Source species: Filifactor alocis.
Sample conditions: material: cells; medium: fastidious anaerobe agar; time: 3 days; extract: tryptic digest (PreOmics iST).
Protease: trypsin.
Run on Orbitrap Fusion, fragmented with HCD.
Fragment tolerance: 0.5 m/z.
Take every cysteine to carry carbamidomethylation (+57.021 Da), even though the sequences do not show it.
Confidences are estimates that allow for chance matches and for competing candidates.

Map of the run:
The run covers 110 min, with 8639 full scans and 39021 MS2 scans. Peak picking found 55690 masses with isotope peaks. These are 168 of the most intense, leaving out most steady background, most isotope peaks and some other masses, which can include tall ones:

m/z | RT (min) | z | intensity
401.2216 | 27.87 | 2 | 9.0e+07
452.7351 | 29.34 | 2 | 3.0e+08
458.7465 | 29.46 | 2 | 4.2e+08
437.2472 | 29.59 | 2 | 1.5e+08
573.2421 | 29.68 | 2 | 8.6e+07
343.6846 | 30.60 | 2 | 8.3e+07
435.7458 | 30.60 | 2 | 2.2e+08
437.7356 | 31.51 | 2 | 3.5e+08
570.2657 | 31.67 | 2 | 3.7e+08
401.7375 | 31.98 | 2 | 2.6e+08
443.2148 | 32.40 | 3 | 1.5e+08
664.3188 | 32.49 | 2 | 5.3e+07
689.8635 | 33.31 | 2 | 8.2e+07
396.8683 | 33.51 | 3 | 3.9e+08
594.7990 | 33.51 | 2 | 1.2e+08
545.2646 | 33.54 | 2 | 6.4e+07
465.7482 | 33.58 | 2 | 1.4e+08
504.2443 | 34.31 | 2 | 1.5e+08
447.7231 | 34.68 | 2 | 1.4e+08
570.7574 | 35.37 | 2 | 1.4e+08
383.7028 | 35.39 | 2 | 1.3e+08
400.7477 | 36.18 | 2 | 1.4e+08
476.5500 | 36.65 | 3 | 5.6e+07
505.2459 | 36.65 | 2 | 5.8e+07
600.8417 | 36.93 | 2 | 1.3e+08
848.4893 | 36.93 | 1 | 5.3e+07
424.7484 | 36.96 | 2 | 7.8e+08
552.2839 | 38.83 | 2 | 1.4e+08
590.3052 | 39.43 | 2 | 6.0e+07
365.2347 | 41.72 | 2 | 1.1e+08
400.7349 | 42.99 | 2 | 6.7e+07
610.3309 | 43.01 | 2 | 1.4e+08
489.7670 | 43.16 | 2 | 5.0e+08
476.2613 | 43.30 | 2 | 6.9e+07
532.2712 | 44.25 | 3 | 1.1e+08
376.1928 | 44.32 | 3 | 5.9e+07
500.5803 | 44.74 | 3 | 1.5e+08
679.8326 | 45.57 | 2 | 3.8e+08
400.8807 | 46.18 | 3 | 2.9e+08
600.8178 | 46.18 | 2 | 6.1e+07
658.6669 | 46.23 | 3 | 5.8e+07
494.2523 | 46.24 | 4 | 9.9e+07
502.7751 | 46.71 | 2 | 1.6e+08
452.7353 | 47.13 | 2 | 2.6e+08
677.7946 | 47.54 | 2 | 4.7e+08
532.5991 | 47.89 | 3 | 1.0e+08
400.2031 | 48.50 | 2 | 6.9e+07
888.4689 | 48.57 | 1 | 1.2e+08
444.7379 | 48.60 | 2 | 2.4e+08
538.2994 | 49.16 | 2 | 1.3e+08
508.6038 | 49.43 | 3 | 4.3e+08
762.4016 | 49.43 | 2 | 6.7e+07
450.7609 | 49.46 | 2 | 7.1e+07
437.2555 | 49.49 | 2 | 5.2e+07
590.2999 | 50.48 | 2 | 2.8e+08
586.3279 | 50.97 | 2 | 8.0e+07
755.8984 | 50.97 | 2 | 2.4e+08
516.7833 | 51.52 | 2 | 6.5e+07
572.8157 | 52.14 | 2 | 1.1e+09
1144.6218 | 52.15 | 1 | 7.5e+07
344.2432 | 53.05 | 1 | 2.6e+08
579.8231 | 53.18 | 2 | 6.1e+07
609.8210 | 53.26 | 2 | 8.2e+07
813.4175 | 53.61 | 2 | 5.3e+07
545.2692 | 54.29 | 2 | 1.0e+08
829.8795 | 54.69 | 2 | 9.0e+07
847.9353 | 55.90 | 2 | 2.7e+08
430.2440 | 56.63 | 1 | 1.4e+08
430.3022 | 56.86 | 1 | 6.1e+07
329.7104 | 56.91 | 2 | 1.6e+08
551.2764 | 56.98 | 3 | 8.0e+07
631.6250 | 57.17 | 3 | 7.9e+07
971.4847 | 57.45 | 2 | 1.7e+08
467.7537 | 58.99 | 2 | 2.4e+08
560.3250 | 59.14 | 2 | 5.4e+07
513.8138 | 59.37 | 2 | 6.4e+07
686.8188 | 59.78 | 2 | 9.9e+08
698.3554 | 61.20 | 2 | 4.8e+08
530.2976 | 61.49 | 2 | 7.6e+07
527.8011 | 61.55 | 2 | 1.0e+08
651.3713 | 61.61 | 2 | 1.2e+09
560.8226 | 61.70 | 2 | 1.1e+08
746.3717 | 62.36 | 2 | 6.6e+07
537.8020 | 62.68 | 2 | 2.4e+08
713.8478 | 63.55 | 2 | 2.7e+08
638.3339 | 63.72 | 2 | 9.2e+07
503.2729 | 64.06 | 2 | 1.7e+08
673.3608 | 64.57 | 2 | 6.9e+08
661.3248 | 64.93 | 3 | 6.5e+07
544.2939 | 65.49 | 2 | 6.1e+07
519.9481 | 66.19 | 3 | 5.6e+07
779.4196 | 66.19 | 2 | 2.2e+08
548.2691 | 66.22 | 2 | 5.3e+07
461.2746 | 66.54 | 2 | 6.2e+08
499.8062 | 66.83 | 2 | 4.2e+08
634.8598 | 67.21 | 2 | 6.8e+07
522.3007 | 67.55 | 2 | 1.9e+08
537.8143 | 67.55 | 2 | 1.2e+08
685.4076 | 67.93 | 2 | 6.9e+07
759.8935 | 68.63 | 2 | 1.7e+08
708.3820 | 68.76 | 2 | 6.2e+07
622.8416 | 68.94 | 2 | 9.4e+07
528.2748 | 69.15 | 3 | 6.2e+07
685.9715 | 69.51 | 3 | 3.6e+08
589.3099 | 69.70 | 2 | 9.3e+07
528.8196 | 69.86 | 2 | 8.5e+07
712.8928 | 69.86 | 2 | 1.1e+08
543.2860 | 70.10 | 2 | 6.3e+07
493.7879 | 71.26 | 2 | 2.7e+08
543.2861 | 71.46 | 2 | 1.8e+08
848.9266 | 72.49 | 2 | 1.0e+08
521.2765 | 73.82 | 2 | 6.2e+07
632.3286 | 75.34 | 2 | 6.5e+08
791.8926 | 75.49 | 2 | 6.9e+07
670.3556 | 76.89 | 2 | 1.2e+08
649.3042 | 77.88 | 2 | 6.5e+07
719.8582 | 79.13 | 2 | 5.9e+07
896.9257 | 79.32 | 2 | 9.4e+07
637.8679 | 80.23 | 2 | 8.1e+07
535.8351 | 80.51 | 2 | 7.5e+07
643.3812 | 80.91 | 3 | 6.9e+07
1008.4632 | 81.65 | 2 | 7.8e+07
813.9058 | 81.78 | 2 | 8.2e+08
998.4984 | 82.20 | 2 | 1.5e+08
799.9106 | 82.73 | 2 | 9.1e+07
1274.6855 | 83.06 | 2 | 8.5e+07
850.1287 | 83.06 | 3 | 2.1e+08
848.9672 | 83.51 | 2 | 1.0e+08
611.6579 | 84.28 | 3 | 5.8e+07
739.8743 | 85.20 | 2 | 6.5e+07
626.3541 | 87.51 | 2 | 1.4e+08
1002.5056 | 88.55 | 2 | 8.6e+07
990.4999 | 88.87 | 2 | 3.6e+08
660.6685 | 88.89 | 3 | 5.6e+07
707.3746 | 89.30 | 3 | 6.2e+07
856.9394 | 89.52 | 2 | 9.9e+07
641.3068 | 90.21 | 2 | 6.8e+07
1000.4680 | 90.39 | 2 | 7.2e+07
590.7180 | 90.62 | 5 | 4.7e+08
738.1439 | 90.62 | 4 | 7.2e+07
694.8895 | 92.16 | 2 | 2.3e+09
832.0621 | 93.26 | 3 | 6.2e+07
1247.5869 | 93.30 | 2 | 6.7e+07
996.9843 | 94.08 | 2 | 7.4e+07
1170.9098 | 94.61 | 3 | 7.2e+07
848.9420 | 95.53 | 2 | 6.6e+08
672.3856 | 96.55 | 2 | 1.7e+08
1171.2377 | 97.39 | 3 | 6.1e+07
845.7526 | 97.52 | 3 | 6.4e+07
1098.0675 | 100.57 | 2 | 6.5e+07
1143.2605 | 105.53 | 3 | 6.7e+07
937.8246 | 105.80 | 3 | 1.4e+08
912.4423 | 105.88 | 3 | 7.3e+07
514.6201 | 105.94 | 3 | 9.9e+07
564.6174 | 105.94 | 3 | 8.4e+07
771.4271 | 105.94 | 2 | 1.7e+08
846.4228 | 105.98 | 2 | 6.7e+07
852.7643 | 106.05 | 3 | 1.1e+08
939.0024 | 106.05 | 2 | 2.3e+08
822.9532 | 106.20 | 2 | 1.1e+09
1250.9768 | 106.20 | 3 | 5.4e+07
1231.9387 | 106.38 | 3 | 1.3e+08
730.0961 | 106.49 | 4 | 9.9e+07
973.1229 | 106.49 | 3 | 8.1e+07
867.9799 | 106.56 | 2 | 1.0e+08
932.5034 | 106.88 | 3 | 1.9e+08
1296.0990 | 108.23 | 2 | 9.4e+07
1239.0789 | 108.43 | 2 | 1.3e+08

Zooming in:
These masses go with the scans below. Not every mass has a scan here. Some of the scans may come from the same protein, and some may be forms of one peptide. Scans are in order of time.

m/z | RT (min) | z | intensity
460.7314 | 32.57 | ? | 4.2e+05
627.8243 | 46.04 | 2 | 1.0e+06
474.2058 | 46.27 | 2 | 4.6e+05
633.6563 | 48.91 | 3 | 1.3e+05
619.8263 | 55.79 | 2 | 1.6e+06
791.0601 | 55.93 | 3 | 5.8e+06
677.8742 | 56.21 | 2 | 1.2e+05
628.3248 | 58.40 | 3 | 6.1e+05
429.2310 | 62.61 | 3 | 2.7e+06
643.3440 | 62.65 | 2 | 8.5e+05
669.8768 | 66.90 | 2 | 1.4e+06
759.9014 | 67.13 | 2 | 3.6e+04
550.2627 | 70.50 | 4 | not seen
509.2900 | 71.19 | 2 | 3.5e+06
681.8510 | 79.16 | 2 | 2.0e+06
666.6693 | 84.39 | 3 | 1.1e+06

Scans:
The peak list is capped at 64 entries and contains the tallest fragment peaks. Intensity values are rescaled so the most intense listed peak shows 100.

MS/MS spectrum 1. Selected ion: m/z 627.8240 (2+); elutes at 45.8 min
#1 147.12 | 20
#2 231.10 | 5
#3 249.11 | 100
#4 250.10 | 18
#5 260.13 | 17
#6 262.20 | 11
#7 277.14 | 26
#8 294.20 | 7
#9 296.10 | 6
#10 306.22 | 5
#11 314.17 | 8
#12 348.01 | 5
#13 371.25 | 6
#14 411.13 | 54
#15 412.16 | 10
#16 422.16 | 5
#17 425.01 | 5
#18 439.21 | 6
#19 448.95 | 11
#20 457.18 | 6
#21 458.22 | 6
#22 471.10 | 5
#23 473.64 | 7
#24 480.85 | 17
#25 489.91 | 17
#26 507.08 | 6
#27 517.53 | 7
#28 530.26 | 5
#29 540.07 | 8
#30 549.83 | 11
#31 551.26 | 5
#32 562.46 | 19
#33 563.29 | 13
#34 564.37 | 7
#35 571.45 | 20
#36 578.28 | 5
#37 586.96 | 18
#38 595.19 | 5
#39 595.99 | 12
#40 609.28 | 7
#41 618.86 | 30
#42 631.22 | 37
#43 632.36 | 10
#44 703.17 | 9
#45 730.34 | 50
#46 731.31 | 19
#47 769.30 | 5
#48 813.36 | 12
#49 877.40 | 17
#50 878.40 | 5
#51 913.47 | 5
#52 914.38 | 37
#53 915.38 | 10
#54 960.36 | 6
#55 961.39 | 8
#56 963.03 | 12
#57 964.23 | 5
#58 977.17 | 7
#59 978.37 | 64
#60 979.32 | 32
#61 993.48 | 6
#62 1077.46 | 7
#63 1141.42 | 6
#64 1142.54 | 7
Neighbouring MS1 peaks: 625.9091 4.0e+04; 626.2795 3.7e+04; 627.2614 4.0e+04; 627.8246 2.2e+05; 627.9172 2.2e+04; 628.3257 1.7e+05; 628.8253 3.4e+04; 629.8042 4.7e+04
Shortlist: {"LYTM[+15.9949]VNQELK": "99%"}
From: Translation elongation factor G (HMPREF0389_01086, D6GQW0)
Matched peaks:
147.12,y1
249.11,a2
260.13,y2
277.14,b2
371.25,y3-H2O
439.21,y7++
480.85,y8-H2O++
489.91,y8++
507.08,b4-H2O
562.46,y9-H2O++
571.45,y9++
618.86,precursor-H2O++
631.22,y5
632.36,y5 iso1
730.34,y6
731.31,y6 iso1
877.40,y7
878.40,y7 iso1
960.36,y8-H2O
961.39,y8-NH3
978.37,y8
979.32,y8 iso1
1141.42,y9

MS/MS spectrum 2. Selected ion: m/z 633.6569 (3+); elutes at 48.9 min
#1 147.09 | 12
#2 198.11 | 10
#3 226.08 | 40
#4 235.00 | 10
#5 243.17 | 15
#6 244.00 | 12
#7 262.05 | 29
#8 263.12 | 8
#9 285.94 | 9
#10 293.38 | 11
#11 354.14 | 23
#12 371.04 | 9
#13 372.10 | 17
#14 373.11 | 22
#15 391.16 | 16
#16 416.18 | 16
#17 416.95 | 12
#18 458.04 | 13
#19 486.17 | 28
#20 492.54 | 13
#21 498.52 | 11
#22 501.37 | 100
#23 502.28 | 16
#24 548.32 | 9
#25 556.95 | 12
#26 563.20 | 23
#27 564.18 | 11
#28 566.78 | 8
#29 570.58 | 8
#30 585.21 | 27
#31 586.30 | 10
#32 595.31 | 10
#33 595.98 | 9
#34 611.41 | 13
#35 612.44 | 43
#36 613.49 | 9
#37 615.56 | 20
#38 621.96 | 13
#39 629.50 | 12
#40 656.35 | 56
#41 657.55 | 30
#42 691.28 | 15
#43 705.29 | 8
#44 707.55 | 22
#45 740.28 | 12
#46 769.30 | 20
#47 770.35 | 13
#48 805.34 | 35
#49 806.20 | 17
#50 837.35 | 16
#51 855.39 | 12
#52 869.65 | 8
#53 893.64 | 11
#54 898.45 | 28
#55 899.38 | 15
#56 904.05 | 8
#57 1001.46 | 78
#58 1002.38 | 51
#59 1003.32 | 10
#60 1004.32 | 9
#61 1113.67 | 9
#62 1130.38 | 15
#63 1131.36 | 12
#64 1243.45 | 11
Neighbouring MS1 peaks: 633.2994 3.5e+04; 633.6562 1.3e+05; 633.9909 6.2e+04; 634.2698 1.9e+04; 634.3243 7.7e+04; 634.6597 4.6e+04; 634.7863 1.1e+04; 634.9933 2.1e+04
Shortlist: {"PQM[+15.9949]LVAIEPVNKGDEDK": "99%"}
From: Translation elongation factor G (HMPREF0389_01086, D6GQW0)
Matched peaks:
147.09,y1
198.11,a2
226.08,b2
262.05,y2
373.11,b3
391.16,y3
486.17,b4
498.52,b9++
501.37,y9++
563.20,y5
564.18,y5 iso1
585.21,b5
586.30,b5 iso1
656.35,b6
691.28,y6
707.55,y13++
769.30,b7
770.35,b7 iso1
805.34,y7
806.20,y7 iso1
837.35,y15++
898.45,b8
899.38,b8 iso1
1001.46,y9
1002.38,y9 iso1
1130.38,y10
1131.36,y10 iso1
1243.45,y11

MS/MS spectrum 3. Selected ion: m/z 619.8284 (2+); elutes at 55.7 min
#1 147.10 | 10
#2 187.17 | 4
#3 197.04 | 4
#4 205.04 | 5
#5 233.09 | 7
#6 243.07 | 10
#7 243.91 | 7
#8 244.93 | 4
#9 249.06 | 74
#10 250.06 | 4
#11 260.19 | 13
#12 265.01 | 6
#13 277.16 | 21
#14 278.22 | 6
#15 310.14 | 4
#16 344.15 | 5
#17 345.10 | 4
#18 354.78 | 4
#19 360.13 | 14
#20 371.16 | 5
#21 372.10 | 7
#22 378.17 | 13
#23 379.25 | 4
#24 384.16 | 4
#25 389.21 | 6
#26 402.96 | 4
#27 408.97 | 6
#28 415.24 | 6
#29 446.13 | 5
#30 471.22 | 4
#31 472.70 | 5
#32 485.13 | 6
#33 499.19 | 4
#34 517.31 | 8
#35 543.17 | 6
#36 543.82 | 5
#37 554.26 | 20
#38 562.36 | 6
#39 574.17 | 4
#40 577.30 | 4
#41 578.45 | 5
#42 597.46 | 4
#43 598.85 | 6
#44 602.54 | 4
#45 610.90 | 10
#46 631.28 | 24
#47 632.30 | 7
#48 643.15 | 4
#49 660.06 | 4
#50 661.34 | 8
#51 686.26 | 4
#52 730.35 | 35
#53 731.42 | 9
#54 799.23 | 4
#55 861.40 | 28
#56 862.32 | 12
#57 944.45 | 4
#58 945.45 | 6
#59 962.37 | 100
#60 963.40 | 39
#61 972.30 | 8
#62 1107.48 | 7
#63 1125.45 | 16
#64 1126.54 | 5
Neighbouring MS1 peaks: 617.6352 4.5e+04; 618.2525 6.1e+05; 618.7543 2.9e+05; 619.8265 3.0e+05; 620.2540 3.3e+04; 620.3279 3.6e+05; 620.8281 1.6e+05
Compared with scan 1, the neutral mass is about 15.99 Da lighter. Recurring here: scan 1's b2, y1, y2, y5 and y6. Moved by the same mass: scan 1's y7 to 861.40, y8 to 962.37, y9 to 1125.45.
Shortlist: {"LYTMVNQELK": "99%"}
From: Translation elongation factor G (HMPREF0389_01086, D6GQW0)
Matched peaks:
147.10,y1
243.07,y2-NH3
249.06,a2
260.19,y2
277.16,b2
360.13,b3-H2O
371.16,y3-H2O
372.10,y3-NH3
378.17,b3
379.25,b3 iso1
389.21,y3
499.19,y4-H2O
517.31,y4
554.26,y9-H2O++
610.90,precursor-H2O++
631.28,y5
632.30,y5 iso1
730.35,y6
731.42,y6 iso1
861.40,y7
862.32,y7 iso1
944.45,y8-H2O
945.45,y8-NH3
962.37,y8
963.40,y8 iso1
1107.48,y9-H2O
1125.45,y9
1126.54,y9 iso1

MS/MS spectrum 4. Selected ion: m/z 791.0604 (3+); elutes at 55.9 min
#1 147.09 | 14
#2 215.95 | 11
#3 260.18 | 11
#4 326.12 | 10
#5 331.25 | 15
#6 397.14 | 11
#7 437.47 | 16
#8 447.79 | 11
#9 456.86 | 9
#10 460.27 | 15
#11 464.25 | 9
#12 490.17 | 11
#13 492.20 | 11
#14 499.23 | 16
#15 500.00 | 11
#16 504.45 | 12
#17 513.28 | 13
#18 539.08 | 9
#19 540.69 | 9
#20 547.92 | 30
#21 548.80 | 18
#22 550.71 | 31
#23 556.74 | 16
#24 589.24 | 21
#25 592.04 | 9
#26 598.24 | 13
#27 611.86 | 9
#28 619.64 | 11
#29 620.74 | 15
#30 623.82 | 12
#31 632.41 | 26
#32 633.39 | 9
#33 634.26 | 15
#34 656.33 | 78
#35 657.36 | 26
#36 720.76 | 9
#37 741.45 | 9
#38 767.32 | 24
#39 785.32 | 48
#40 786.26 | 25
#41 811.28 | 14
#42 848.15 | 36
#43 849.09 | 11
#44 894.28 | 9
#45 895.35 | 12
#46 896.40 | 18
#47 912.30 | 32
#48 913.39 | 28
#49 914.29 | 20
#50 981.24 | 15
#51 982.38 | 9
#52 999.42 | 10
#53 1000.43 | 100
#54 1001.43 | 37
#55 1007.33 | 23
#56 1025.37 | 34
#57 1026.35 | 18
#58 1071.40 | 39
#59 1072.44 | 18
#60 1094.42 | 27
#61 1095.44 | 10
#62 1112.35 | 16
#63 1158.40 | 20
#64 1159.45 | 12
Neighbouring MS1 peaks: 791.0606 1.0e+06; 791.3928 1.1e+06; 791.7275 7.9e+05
Shortlist: {"LADTHTGDTLSTSASQEPVEALK": "99%"}
From: Translation elongation factor G (HMPREF0389_01086, D6GQW0)
Matched peaks:
147.09,y1
260.18,y2
331.25,y3
456.86,b9++
460.27,y4
513.28,b10++
547.92,b11-H2O++
556.74,b11++
598.24,b12-H2O++
656.33,y6
657.36,y6 iso1
720.76,b15-H2O++
767.32,y7-H2O
785.32,y7
786.26,y7 iso1
811.28,b8
894.28,b9-H2O
895.35,y8-H2O
896.40,y8-NH3
912.30,b9
913.39,y8
914.29,y8 iso1
1000.43,y9
1001.43,y9 iso1
1007.33,b10-H2O
1025.37,b10
1026.35,b10 iso1
1071.40,y10
1072.44,y10 iso1
1094.42,b11-H2O or y21++
1112.35,b11
1158.40,y11
1159.45,y11 iso1

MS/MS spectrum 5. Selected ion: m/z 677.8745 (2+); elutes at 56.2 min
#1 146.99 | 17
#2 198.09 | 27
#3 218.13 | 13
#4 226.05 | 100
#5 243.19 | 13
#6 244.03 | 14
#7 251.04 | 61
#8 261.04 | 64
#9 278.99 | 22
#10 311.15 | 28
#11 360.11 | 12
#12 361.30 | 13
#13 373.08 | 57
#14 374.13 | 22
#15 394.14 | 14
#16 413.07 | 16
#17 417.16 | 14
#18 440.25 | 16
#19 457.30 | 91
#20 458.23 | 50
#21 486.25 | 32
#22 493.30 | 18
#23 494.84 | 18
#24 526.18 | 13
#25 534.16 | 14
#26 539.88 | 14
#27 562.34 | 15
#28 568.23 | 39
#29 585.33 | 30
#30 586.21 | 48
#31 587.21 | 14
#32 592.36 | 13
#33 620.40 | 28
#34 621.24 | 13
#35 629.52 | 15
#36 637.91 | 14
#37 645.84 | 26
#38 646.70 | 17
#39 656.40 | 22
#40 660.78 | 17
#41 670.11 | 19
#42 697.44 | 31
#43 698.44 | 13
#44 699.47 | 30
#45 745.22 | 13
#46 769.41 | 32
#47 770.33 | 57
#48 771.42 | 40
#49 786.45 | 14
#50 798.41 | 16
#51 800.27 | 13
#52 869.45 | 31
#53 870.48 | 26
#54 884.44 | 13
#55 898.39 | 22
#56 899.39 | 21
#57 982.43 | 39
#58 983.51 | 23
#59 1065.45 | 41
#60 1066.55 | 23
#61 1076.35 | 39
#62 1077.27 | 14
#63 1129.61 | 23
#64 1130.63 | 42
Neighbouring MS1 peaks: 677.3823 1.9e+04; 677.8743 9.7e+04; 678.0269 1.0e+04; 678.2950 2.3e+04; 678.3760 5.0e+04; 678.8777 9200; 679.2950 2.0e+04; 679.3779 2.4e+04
Against scan 2, this peptide measures about 544.21 Da lighter. The peaks in common include scan 2's b2, b3, b4, b5, b6, b7, b8 and y1. Shifted by that mass: scan 2's y7 to 261.04 (y2 here), y9 to 457.30 (y4 here), y10 to 586.21 (y5 here), y11 to 699.47 (y6 here).
Shortlist: {"PQM[+15.9949]LVAIEPVNK": "99%"}
From: Translation elongation factor G (HMPREF0389_01086, D6GQW0)
Matched peaks:
146.99,y1
198.09,a2
226.05,b2
244.03,y2-NH3
261.04,y2
360.11,y3
373.08,b3
440.25,y4-NH3
457.30,y4
486.25,b4
568.23,b5-NH3 or y5-H2O
585.33,b5
586.21,y5
587.21,y5 iso1
629.52,y11++
656.40,b6
699.47,y6
769.41,b7
770.33,y7
869.45,y8
898.39,b8
982.43,y9
983.51,y9 iso1
1129.61,y10

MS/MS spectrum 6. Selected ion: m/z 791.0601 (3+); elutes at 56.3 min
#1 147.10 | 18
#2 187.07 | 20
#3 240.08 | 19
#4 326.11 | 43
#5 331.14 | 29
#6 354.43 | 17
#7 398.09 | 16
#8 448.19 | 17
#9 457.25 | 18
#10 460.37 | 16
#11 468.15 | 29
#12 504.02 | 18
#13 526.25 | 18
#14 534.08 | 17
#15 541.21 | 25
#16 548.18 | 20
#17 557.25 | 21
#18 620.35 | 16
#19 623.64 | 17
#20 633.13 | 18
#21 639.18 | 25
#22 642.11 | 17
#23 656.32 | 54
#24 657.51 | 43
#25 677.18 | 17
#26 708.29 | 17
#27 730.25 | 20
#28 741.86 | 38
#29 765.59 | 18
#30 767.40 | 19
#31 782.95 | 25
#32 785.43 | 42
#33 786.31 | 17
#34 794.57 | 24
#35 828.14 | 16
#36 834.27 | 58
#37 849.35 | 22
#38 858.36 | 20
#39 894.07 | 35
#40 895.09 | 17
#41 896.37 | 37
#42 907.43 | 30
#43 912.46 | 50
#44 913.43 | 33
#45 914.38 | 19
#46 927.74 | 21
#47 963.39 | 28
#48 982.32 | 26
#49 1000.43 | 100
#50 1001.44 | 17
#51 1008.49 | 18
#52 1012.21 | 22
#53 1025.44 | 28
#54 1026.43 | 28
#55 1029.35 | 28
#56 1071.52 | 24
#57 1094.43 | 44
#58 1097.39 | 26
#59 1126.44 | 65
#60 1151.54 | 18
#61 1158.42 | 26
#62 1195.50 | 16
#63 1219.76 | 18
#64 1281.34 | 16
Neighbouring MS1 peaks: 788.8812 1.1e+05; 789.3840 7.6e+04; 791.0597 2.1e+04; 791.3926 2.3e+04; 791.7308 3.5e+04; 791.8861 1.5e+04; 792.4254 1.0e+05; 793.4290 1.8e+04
The same precursor as scan 4 and at about the same time. Recurring here: that scan's y1, y3, y6, y7, y8, y9, y10 and y11.
Shortlist: {"LADTHTGDTLSTSASQEPVEALK": "99%"}
From: Translation elongation factor G (HMPREF0389_01086, D6GQW0)
Matched peaks:
147.10,y1
331.14,y3
557.25,b11++
639.18,b6
656.32,y6
730.25,y14++ or b15++
767.40,y7-H2O
785.43,y7
786.31,y7 iso1
849.35,b17-H2O++
896.37,y8-NH3
912.46,b9
913.43,y8
914.38,y8 iso1
1000.43,y9
1001.44,y9 iso1
1025.44,b10
1071.52,y10
1094.43,y21++
1158.42,y11
1195.50,b12-H2O

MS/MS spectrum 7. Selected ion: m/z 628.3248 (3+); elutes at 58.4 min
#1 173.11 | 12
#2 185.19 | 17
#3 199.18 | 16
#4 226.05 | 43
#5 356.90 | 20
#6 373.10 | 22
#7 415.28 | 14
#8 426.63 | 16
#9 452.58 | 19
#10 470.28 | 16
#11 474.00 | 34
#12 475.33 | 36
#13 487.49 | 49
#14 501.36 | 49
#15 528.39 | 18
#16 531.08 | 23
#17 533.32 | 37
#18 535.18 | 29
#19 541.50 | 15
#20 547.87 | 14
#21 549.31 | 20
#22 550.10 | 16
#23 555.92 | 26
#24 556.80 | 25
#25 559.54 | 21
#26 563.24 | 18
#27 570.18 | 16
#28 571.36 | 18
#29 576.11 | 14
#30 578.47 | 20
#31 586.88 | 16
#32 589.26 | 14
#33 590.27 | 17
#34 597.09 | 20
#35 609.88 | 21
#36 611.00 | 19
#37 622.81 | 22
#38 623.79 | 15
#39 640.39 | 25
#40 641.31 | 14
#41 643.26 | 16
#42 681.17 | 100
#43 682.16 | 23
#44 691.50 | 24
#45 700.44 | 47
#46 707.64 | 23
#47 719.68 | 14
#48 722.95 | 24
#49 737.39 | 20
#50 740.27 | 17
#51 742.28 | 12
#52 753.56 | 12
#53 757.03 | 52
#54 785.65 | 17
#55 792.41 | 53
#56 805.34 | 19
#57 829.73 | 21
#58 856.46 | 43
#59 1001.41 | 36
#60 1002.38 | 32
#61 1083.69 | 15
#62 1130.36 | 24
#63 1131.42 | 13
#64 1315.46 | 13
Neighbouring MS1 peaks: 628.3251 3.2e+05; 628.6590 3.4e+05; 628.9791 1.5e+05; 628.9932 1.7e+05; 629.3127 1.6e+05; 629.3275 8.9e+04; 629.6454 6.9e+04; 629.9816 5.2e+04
Against scan 2, the neutral mass is about 16.00 Da lighter. Shared peaks include that scan's b2, y5, y6, y7, y9, y9++, y10 and y13++. Shifted by that mass, divided by the ion's charge: scan 2's b3 to 356.90, b4 to 470.28, b6 to 640.39, b7 to 753.56, y15++ to 829.73.
Shortlist: {"PQMLVAIEPVNKGDEDK": "99%"}
From: Translation elongation factor G (HMPREF0389_01086, D6GQW0)
Matched peaks:
226.05,b2
356.90,b3
373.10,y3-H2O
415.28,y11+++
452.58,y8++
470.28,b4
501.36,y9++
563.24,y5
597.09,b11++
640.39,b6
691.50,y6
707.64,y13++
753.56,b7
805.34,y7
829.73,y15++
1001.41,y9
1130.36,y10
1131.42,y10 iso1

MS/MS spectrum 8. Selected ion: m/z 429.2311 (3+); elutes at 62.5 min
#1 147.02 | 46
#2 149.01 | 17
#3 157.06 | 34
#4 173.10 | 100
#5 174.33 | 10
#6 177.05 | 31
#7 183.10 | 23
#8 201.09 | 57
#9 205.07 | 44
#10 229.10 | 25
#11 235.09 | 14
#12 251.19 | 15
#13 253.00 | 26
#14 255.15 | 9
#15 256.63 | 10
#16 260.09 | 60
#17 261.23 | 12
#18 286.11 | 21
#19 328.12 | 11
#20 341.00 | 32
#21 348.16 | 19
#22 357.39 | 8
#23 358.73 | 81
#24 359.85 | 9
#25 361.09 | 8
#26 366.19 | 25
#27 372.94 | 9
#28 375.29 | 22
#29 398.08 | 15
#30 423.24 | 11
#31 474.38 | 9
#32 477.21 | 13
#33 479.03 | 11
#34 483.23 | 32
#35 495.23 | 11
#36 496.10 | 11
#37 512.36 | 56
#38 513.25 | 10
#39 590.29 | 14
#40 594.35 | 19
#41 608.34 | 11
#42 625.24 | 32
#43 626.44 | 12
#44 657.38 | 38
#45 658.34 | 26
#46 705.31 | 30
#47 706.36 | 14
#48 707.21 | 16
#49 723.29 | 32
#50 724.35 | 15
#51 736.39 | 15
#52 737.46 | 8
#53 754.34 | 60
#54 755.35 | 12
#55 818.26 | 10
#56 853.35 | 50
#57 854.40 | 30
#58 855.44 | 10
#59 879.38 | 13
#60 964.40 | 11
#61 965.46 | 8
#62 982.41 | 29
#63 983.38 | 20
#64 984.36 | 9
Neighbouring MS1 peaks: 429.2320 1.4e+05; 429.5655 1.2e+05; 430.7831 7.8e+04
Shortlist: {"FGVEVELHDLK": "99%"}
From: Translation elongation factor G (HMPREF0389_01086, D6GQW0)
Matched peaks:
147.02,y1
177.05,a2
205.07,b2
256.63,y4++
260.09,y2
286.11,b3-H2O
375.29,y3
423.24,precursor-H2O+++
512.36,y4
513.25,y4 iso1
625.24,y5
626.44,y5 iso1
754.34,y6
755.35,y6 iso1
853.35,y7
854.40,y7 iso1
982.41,y8
983.38,y8 iso1

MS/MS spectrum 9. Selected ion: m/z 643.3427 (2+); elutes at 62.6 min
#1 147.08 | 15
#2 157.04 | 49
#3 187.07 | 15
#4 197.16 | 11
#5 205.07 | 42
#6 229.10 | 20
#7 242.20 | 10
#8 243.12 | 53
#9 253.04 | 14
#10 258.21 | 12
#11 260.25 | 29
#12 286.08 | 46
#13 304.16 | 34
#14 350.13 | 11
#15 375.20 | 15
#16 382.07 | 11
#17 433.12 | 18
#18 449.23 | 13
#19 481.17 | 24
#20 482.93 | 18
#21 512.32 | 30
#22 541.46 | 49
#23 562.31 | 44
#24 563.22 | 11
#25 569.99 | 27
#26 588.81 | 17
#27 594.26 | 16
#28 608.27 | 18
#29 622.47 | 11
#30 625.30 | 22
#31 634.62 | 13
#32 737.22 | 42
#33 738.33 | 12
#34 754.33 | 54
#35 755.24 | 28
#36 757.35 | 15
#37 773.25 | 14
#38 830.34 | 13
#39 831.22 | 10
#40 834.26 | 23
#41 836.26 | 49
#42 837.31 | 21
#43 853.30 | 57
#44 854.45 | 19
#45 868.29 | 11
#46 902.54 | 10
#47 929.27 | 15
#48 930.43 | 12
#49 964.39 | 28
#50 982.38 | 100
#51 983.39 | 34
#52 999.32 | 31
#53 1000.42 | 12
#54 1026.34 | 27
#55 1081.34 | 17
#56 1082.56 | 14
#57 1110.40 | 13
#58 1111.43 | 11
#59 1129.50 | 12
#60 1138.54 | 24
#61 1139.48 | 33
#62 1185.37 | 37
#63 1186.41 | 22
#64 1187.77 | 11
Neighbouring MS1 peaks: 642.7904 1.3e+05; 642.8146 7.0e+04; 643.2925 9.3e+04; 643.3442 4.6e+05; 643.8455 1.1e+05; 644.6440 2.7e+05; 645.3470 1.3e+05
The same neutral mass as scan 8, in a different charge state and at about the same time. The peaks in common include that scan's y1, y2, y3, y4, y5, y6, y7 and y8.
Shortlist: {"FGVEVELHDLK": "99%"}
From: Translation elongation factor G (HMPREF0389_01086, D6GQW0)
Matched peaks:
147.08,y1
187.07,b2-H2O
205.07,b2
242.20,y2-H2O
260.25,y2
286.08,b3-H2O
304.16,b3
375.20,y3
433.12,b4
512.32,y4
541.46,y9++
569.99,y10++
608.27,y5-NH3
625.30,y5
754.33,y6
755.24,y6 iso1
853.30,y7
854.45,y7 iso1
964.39,y8-H2O
982.38,y8
983.39,y8 iso1
1026.34,b9
1081.34,y9
1138.54,y10
1139.48,b10

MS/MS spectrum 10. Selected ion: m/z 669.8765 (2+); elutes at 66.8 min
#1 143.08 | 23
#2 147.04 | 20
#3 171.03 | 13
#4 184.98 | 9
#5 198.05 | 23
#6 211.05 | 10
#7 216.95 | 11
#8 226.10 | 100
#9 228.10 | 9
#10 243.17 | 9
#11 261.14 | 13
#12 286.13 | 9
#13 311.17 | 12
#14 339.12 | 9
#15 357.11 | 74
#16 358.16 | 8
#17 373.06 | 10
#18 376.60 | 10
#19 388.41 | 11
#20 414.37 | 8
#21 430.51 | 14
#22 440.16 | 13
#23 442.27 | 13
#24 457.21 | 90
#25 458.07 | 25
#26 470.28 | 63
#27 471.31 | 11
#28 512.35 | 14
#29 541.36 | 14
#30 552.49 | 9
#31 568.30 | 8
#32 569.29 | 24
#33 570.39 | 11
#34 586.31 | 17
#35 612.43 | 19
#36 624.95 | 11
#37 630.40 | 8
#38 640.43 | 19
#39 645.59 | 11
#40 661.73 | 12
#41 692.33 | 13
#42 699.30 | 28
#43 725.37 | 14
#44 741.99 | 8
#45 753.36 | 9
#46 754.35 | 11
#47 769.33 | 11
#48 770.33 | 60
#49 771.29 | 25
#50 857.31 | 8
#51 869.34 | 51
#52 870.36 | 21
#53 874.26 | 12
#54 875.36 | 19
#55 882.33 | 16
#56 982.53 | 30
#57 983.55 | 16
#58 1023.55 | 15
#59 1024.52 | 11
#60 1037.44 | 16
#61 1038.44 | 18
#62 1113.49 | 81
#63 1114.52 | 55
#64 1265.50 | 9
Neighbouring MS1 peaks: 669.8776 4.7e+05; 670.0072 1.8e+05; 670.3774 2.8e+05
Relative to scan 5, the neutral mass is about 16.00 Da lighter. Shared peaks include scan 5's y1, y2, y4, y5, y6, y7, y8 and y9. Moved by the same mass: scan 5's b3 to 357.11, b4 to 470.28, b5 to 569.29, b6 to 640.43, b7 to 753.36.
Shortlist: {"PQMLVAIEPVNK": "99%"}
From: Translation elongation factor G (HMPREF0389_01086, D6GQW0)
Matched peaks:
147.04,y1
198.05,a2
226.10,b2
243.17,y2-H2O
261.14,y2
339.12,b3-H2O
357.11,b3
358.16,b3 iso1
440.16,y4-NH3
442.27,a4
457.21,y4
458.07,y4 iso1
470.28,b4
471.31,b4 iso1
569.29,b5
570.39,b5 iso1
586.31,y5
640.43,b6
699.30,y6
725.37,a7
753.36,b7
770.33,y7
771.29,y7 iso1
869.34,y8
870.36,y8 iso1
882.33,b8
982.53,y9
983.55,y9 iso1
1113.49,y10
1114.52,y10 iso1

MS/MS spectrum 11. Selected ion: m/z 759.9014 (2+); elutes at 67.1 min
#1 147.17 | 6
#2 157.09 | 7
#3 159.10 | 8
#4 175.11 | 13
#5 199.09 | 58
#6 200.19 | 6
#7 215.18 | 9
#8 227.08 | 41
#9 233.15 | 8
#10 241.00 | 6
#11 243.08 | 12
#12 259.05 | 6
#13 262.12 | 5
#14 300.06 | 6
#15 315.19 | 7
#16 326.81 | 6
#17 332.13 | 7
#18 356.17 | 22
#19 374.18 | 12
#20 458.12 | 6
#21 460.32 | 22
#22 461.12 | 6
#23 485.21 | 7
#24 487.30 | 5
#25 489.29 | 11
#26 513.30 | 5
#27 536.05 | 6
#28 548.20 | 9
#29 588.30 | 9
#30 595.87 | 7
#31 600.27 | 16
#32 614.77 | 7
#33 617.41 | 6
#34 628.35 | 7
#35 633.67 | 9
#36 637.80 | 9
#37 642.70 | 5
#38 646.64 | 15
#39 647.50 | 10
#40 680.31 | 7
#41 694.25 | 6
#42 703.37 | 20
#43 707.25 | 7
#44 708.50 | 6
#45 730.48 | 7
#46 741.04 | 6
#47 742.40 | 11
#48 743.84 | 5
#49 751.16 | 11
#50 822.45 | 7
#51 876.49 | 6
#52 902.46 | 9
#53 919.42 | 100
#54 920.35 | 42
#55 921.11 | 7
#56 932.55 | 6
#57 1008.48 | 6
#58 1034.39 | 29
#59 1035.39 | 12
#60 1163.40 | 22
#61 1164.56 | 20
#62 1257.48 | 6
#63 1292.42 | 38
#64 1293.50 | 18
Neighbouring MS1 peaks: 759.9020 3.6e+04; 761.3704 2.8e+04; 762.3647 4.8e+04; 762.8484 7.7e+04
Shortlist: {"LLEEDPSFVWKR": "99%"}
From: Translation elongation factor G (HMPREF0389_01086, D6GQW0)
Matched peaks:
157.09,y1-H2O
159.10,immonium W
175.11,y1
199.09,a2
227.08,b2
356.17,b3
460.32,y7++
485.21,b4
489.29,y3
588.30,y4
600.27,b5
637.80,y10-H2O++
646.64,y10++
703.37,y11++
751.16,precursor-H2O++
822.45,y6
902.46,y7-NH3
919.42,y7
920.35,y7 iso1
1034.39,y8
1035.39,y8 iso1
1163.40,y9
1164.56,y9 iso1
1292.42,y10
1293.50,y10 iso1

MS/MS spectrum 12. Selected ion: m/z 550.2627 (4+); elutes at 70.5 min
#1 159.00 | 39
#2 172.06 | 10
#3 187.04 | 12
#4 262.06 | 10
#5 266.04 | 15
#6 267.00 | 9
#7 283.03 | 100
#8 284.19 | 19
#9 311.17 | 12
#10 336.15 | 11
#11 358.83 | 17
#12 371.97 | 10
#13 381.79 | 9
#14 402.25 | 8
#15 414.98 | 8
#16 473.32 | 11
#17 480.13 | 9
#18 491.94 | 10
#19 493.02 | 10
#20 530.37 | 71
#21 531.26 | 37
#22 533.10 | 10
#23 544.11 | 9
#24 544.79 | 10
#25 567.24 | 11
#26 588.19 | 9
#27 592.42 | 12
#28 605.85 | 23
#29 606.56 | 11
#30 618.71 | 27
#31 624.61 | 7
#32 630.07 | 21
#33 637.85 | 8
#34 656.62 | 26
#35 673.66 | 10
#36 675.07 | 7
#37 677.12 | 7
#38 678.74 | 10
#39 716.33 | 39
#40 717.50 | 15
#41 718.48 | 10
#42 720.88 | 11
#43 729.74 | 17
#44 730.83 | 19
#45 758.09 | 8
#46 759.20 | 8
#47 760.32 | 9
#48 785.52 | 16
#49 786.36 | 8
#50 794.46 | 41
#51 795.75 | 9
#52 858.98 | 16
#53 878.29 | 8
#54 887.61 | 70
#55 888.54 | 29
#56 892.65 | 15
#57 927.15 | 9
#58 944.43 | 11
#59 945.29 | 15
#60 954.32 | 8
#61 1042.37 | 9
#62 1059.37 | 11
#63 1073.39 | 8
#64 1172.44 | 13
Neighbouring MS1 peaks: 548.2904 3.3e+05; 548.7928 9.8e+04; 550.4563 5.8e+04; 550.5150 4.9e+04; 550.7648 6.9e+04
Shortlist: {"YFNGEEFTHDEIWGGLRK": "99%"}
From: Translation elongation factor G (HMPREF0389_01086, D6GQW0)
Matched peaks:
159.00,immonium W
283.03,a2
311.17,b2
358.83,y9+++ or y6++
473.32,y4
530.37,y5
605.85,y10++
656.62,y11++
677.12,b11-NH3++
716.33,y6
717.50,y6 iso1
794.46,y13++
858.98,y14++
887.61,y15++
944.43,y16++

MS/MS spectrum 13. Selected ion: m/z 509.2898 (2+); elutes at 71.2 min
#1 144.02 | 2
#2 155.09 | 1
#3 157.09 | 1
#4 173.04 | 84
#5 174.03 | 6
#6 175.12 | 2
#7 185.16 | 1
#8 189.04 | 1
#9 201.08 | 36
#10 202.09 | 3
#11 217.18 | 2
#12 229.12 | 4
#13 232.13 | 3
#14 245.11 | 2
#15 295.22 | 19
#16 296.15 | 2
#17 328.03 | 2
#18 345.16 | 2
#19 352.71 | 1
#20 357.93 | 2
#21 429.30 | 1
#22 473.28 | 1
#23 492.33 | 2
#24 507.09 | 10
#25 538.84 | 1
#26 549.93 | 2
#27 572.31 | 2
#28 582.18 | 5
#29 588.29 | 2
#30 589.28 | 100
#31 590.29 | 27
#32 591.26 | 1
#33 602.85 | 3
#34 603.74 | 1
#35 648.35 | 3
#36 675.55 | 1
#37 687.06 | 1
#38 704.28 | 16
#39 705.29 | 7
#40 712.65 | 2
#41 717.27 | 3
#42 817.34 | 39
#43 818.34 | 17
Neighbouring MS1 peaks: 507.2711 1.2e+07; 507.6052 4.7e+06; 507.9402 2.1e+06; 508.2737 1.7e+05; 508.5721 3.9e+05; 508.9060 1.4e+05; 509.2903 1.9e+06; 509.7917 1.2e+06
Shortlist: {"TVIDPFIGR": "99%"}
From: Translation elongation factor G (HMPREF0389_01086, D6GQW0)
Matched peaks:
173.04,a2
201.08,b2
232.13,y2
295.22,y5++
492.33,y4
589.28,y5
590.29,y5 iso1
704.28,y6
705.29,y6 iso1
817.34,y7
818.34,y7 iso1

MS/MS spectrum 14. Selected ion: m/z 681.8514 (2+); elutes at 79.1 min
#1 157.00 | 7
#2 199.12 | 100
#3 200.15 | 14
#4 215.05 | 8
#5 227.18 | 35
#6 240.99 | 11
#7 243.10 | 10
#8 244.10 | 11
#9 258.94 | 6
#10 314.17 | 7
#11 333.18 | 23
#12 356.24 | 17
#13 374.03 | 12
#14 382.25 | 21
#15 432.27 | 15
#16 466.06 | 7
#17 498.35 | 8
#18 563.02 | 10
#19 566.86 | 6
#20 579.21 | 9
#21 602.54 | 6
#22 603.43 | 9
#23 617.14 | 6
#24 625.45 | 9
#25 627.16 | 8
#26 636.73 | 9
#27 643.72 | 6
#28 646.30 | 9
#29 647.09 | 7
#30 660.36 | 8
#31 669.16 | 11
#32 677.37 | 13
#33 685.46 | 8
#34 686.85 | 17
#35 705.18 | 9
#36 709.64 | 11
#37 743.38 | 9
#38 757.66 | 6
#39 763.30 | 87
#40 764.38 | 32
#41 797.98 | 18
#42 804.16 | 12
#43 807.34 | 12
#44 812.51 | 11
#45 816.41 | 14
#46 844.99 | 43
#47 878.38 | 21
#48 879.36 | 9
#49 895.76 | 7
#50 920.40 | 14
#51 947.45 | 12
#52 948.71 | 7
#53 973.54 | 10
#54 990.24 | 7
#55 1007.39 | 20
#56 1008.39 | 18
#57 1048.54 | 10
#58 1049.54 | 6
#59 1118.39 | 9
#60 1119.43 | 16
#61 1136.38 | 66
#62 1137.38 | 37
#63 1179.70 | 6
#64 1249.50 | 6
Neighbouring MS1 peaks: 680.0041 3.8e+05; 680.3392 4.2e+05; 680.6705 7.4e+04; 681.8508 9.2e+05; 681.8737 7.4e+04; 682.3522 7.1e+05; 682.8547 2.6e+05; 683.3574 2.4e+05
Relative to scan 11, this peptide measures about 156.10 Da lighter. Recurring here: that scan's b2 and b3. Shifted by that mass, divided by the ion's charge: that scan's y3 to 333.18 (y2 here), y4 to 432.27 (y3 here), y7 to 763.30 (y6 here), y7++ to 382.25 (y6++ here), y8 to 878.38 (y7 here).
Shortlist: {"LLEEDPSFVWK": "99%"}
From: Translation elongation factor G (HMPREF0389_01086, D6GQW0)
Matched peaks:
199.12,a2
227.18,b2
333.18,y2
356.24,b3
382.25,y6++
432.27,y3
579.21,y4
625.45,y10++
763.30,y6
764.38,y6 iso1
878.38,y7
879.36,y7 iso1
1007.39,y8
1119.43,y9-NH3
1136.38,y9
1137.38,y9 iso1
1249.50,y10

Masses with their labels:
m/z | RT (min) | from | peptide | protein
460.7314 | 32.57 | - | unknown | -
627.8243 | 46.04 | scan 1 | LYTM[+15.9949]VNQELK | Translation elongation factor G (D6GQW0)
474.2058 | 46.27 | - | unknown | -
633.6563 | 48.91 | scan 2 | PQM[+15.9949]LVAIEPVNKGDEDK | Translation elongation factor G (D6GQW0)
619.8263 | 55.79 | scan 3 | LYTMVNQELK | Translation elongation factor G (D6GQW0)
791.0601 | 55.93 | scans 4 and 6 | LADTHTGDTLSTSASQEPVEALK | Translation elongation factor G (D6GQW0)
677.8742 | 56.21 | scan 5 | PQM[+15.9949]LVAIEPVNK | Translation elongation factor G (D6GQW0)
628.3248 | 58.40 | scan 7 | PQMLVAIEPVNKGDEDK | Translation elongation factor G (D6GQW0)
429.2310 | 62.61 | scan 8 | FGVEVELHDLK | Translation elongation factor G (D6GQW0)
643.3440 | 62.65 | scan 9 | FGVEVELHDLK | Translation elongation factor G (D6GQW0)
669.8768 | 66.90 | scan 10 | PQMLVAIEPVNK | Translation elongation factor G (D6GQW0)
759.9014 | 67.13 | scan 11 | LLEEDPSFVWKR | Translation elongation factor G (D6GQW0)
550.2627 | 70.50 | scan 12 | YFNGEEFTHDEIWGGLRK | Translation elongation factor G (D6GQW0)
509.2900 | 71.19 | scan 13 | TVIDPFIGR | Translation elongation factor G (D6GQW0)
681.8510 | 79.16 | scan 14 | LLEEDPSFVWK | Translation elongation factor G (D6GQW0)
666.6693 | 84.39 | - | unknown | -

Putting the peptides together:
- Scans 1, 2, 3, 4, 5, 6, 7, 8, 9, 10, 11, 12, 13 and 14: 9 peptides of Translation elongation factor G (HMPREF0389_01086, D6GQW0). These scans cover residues 213-230, 284-292, 323-332, 348-370, 374-390, 398-409 and 437-447 of its 661 residues.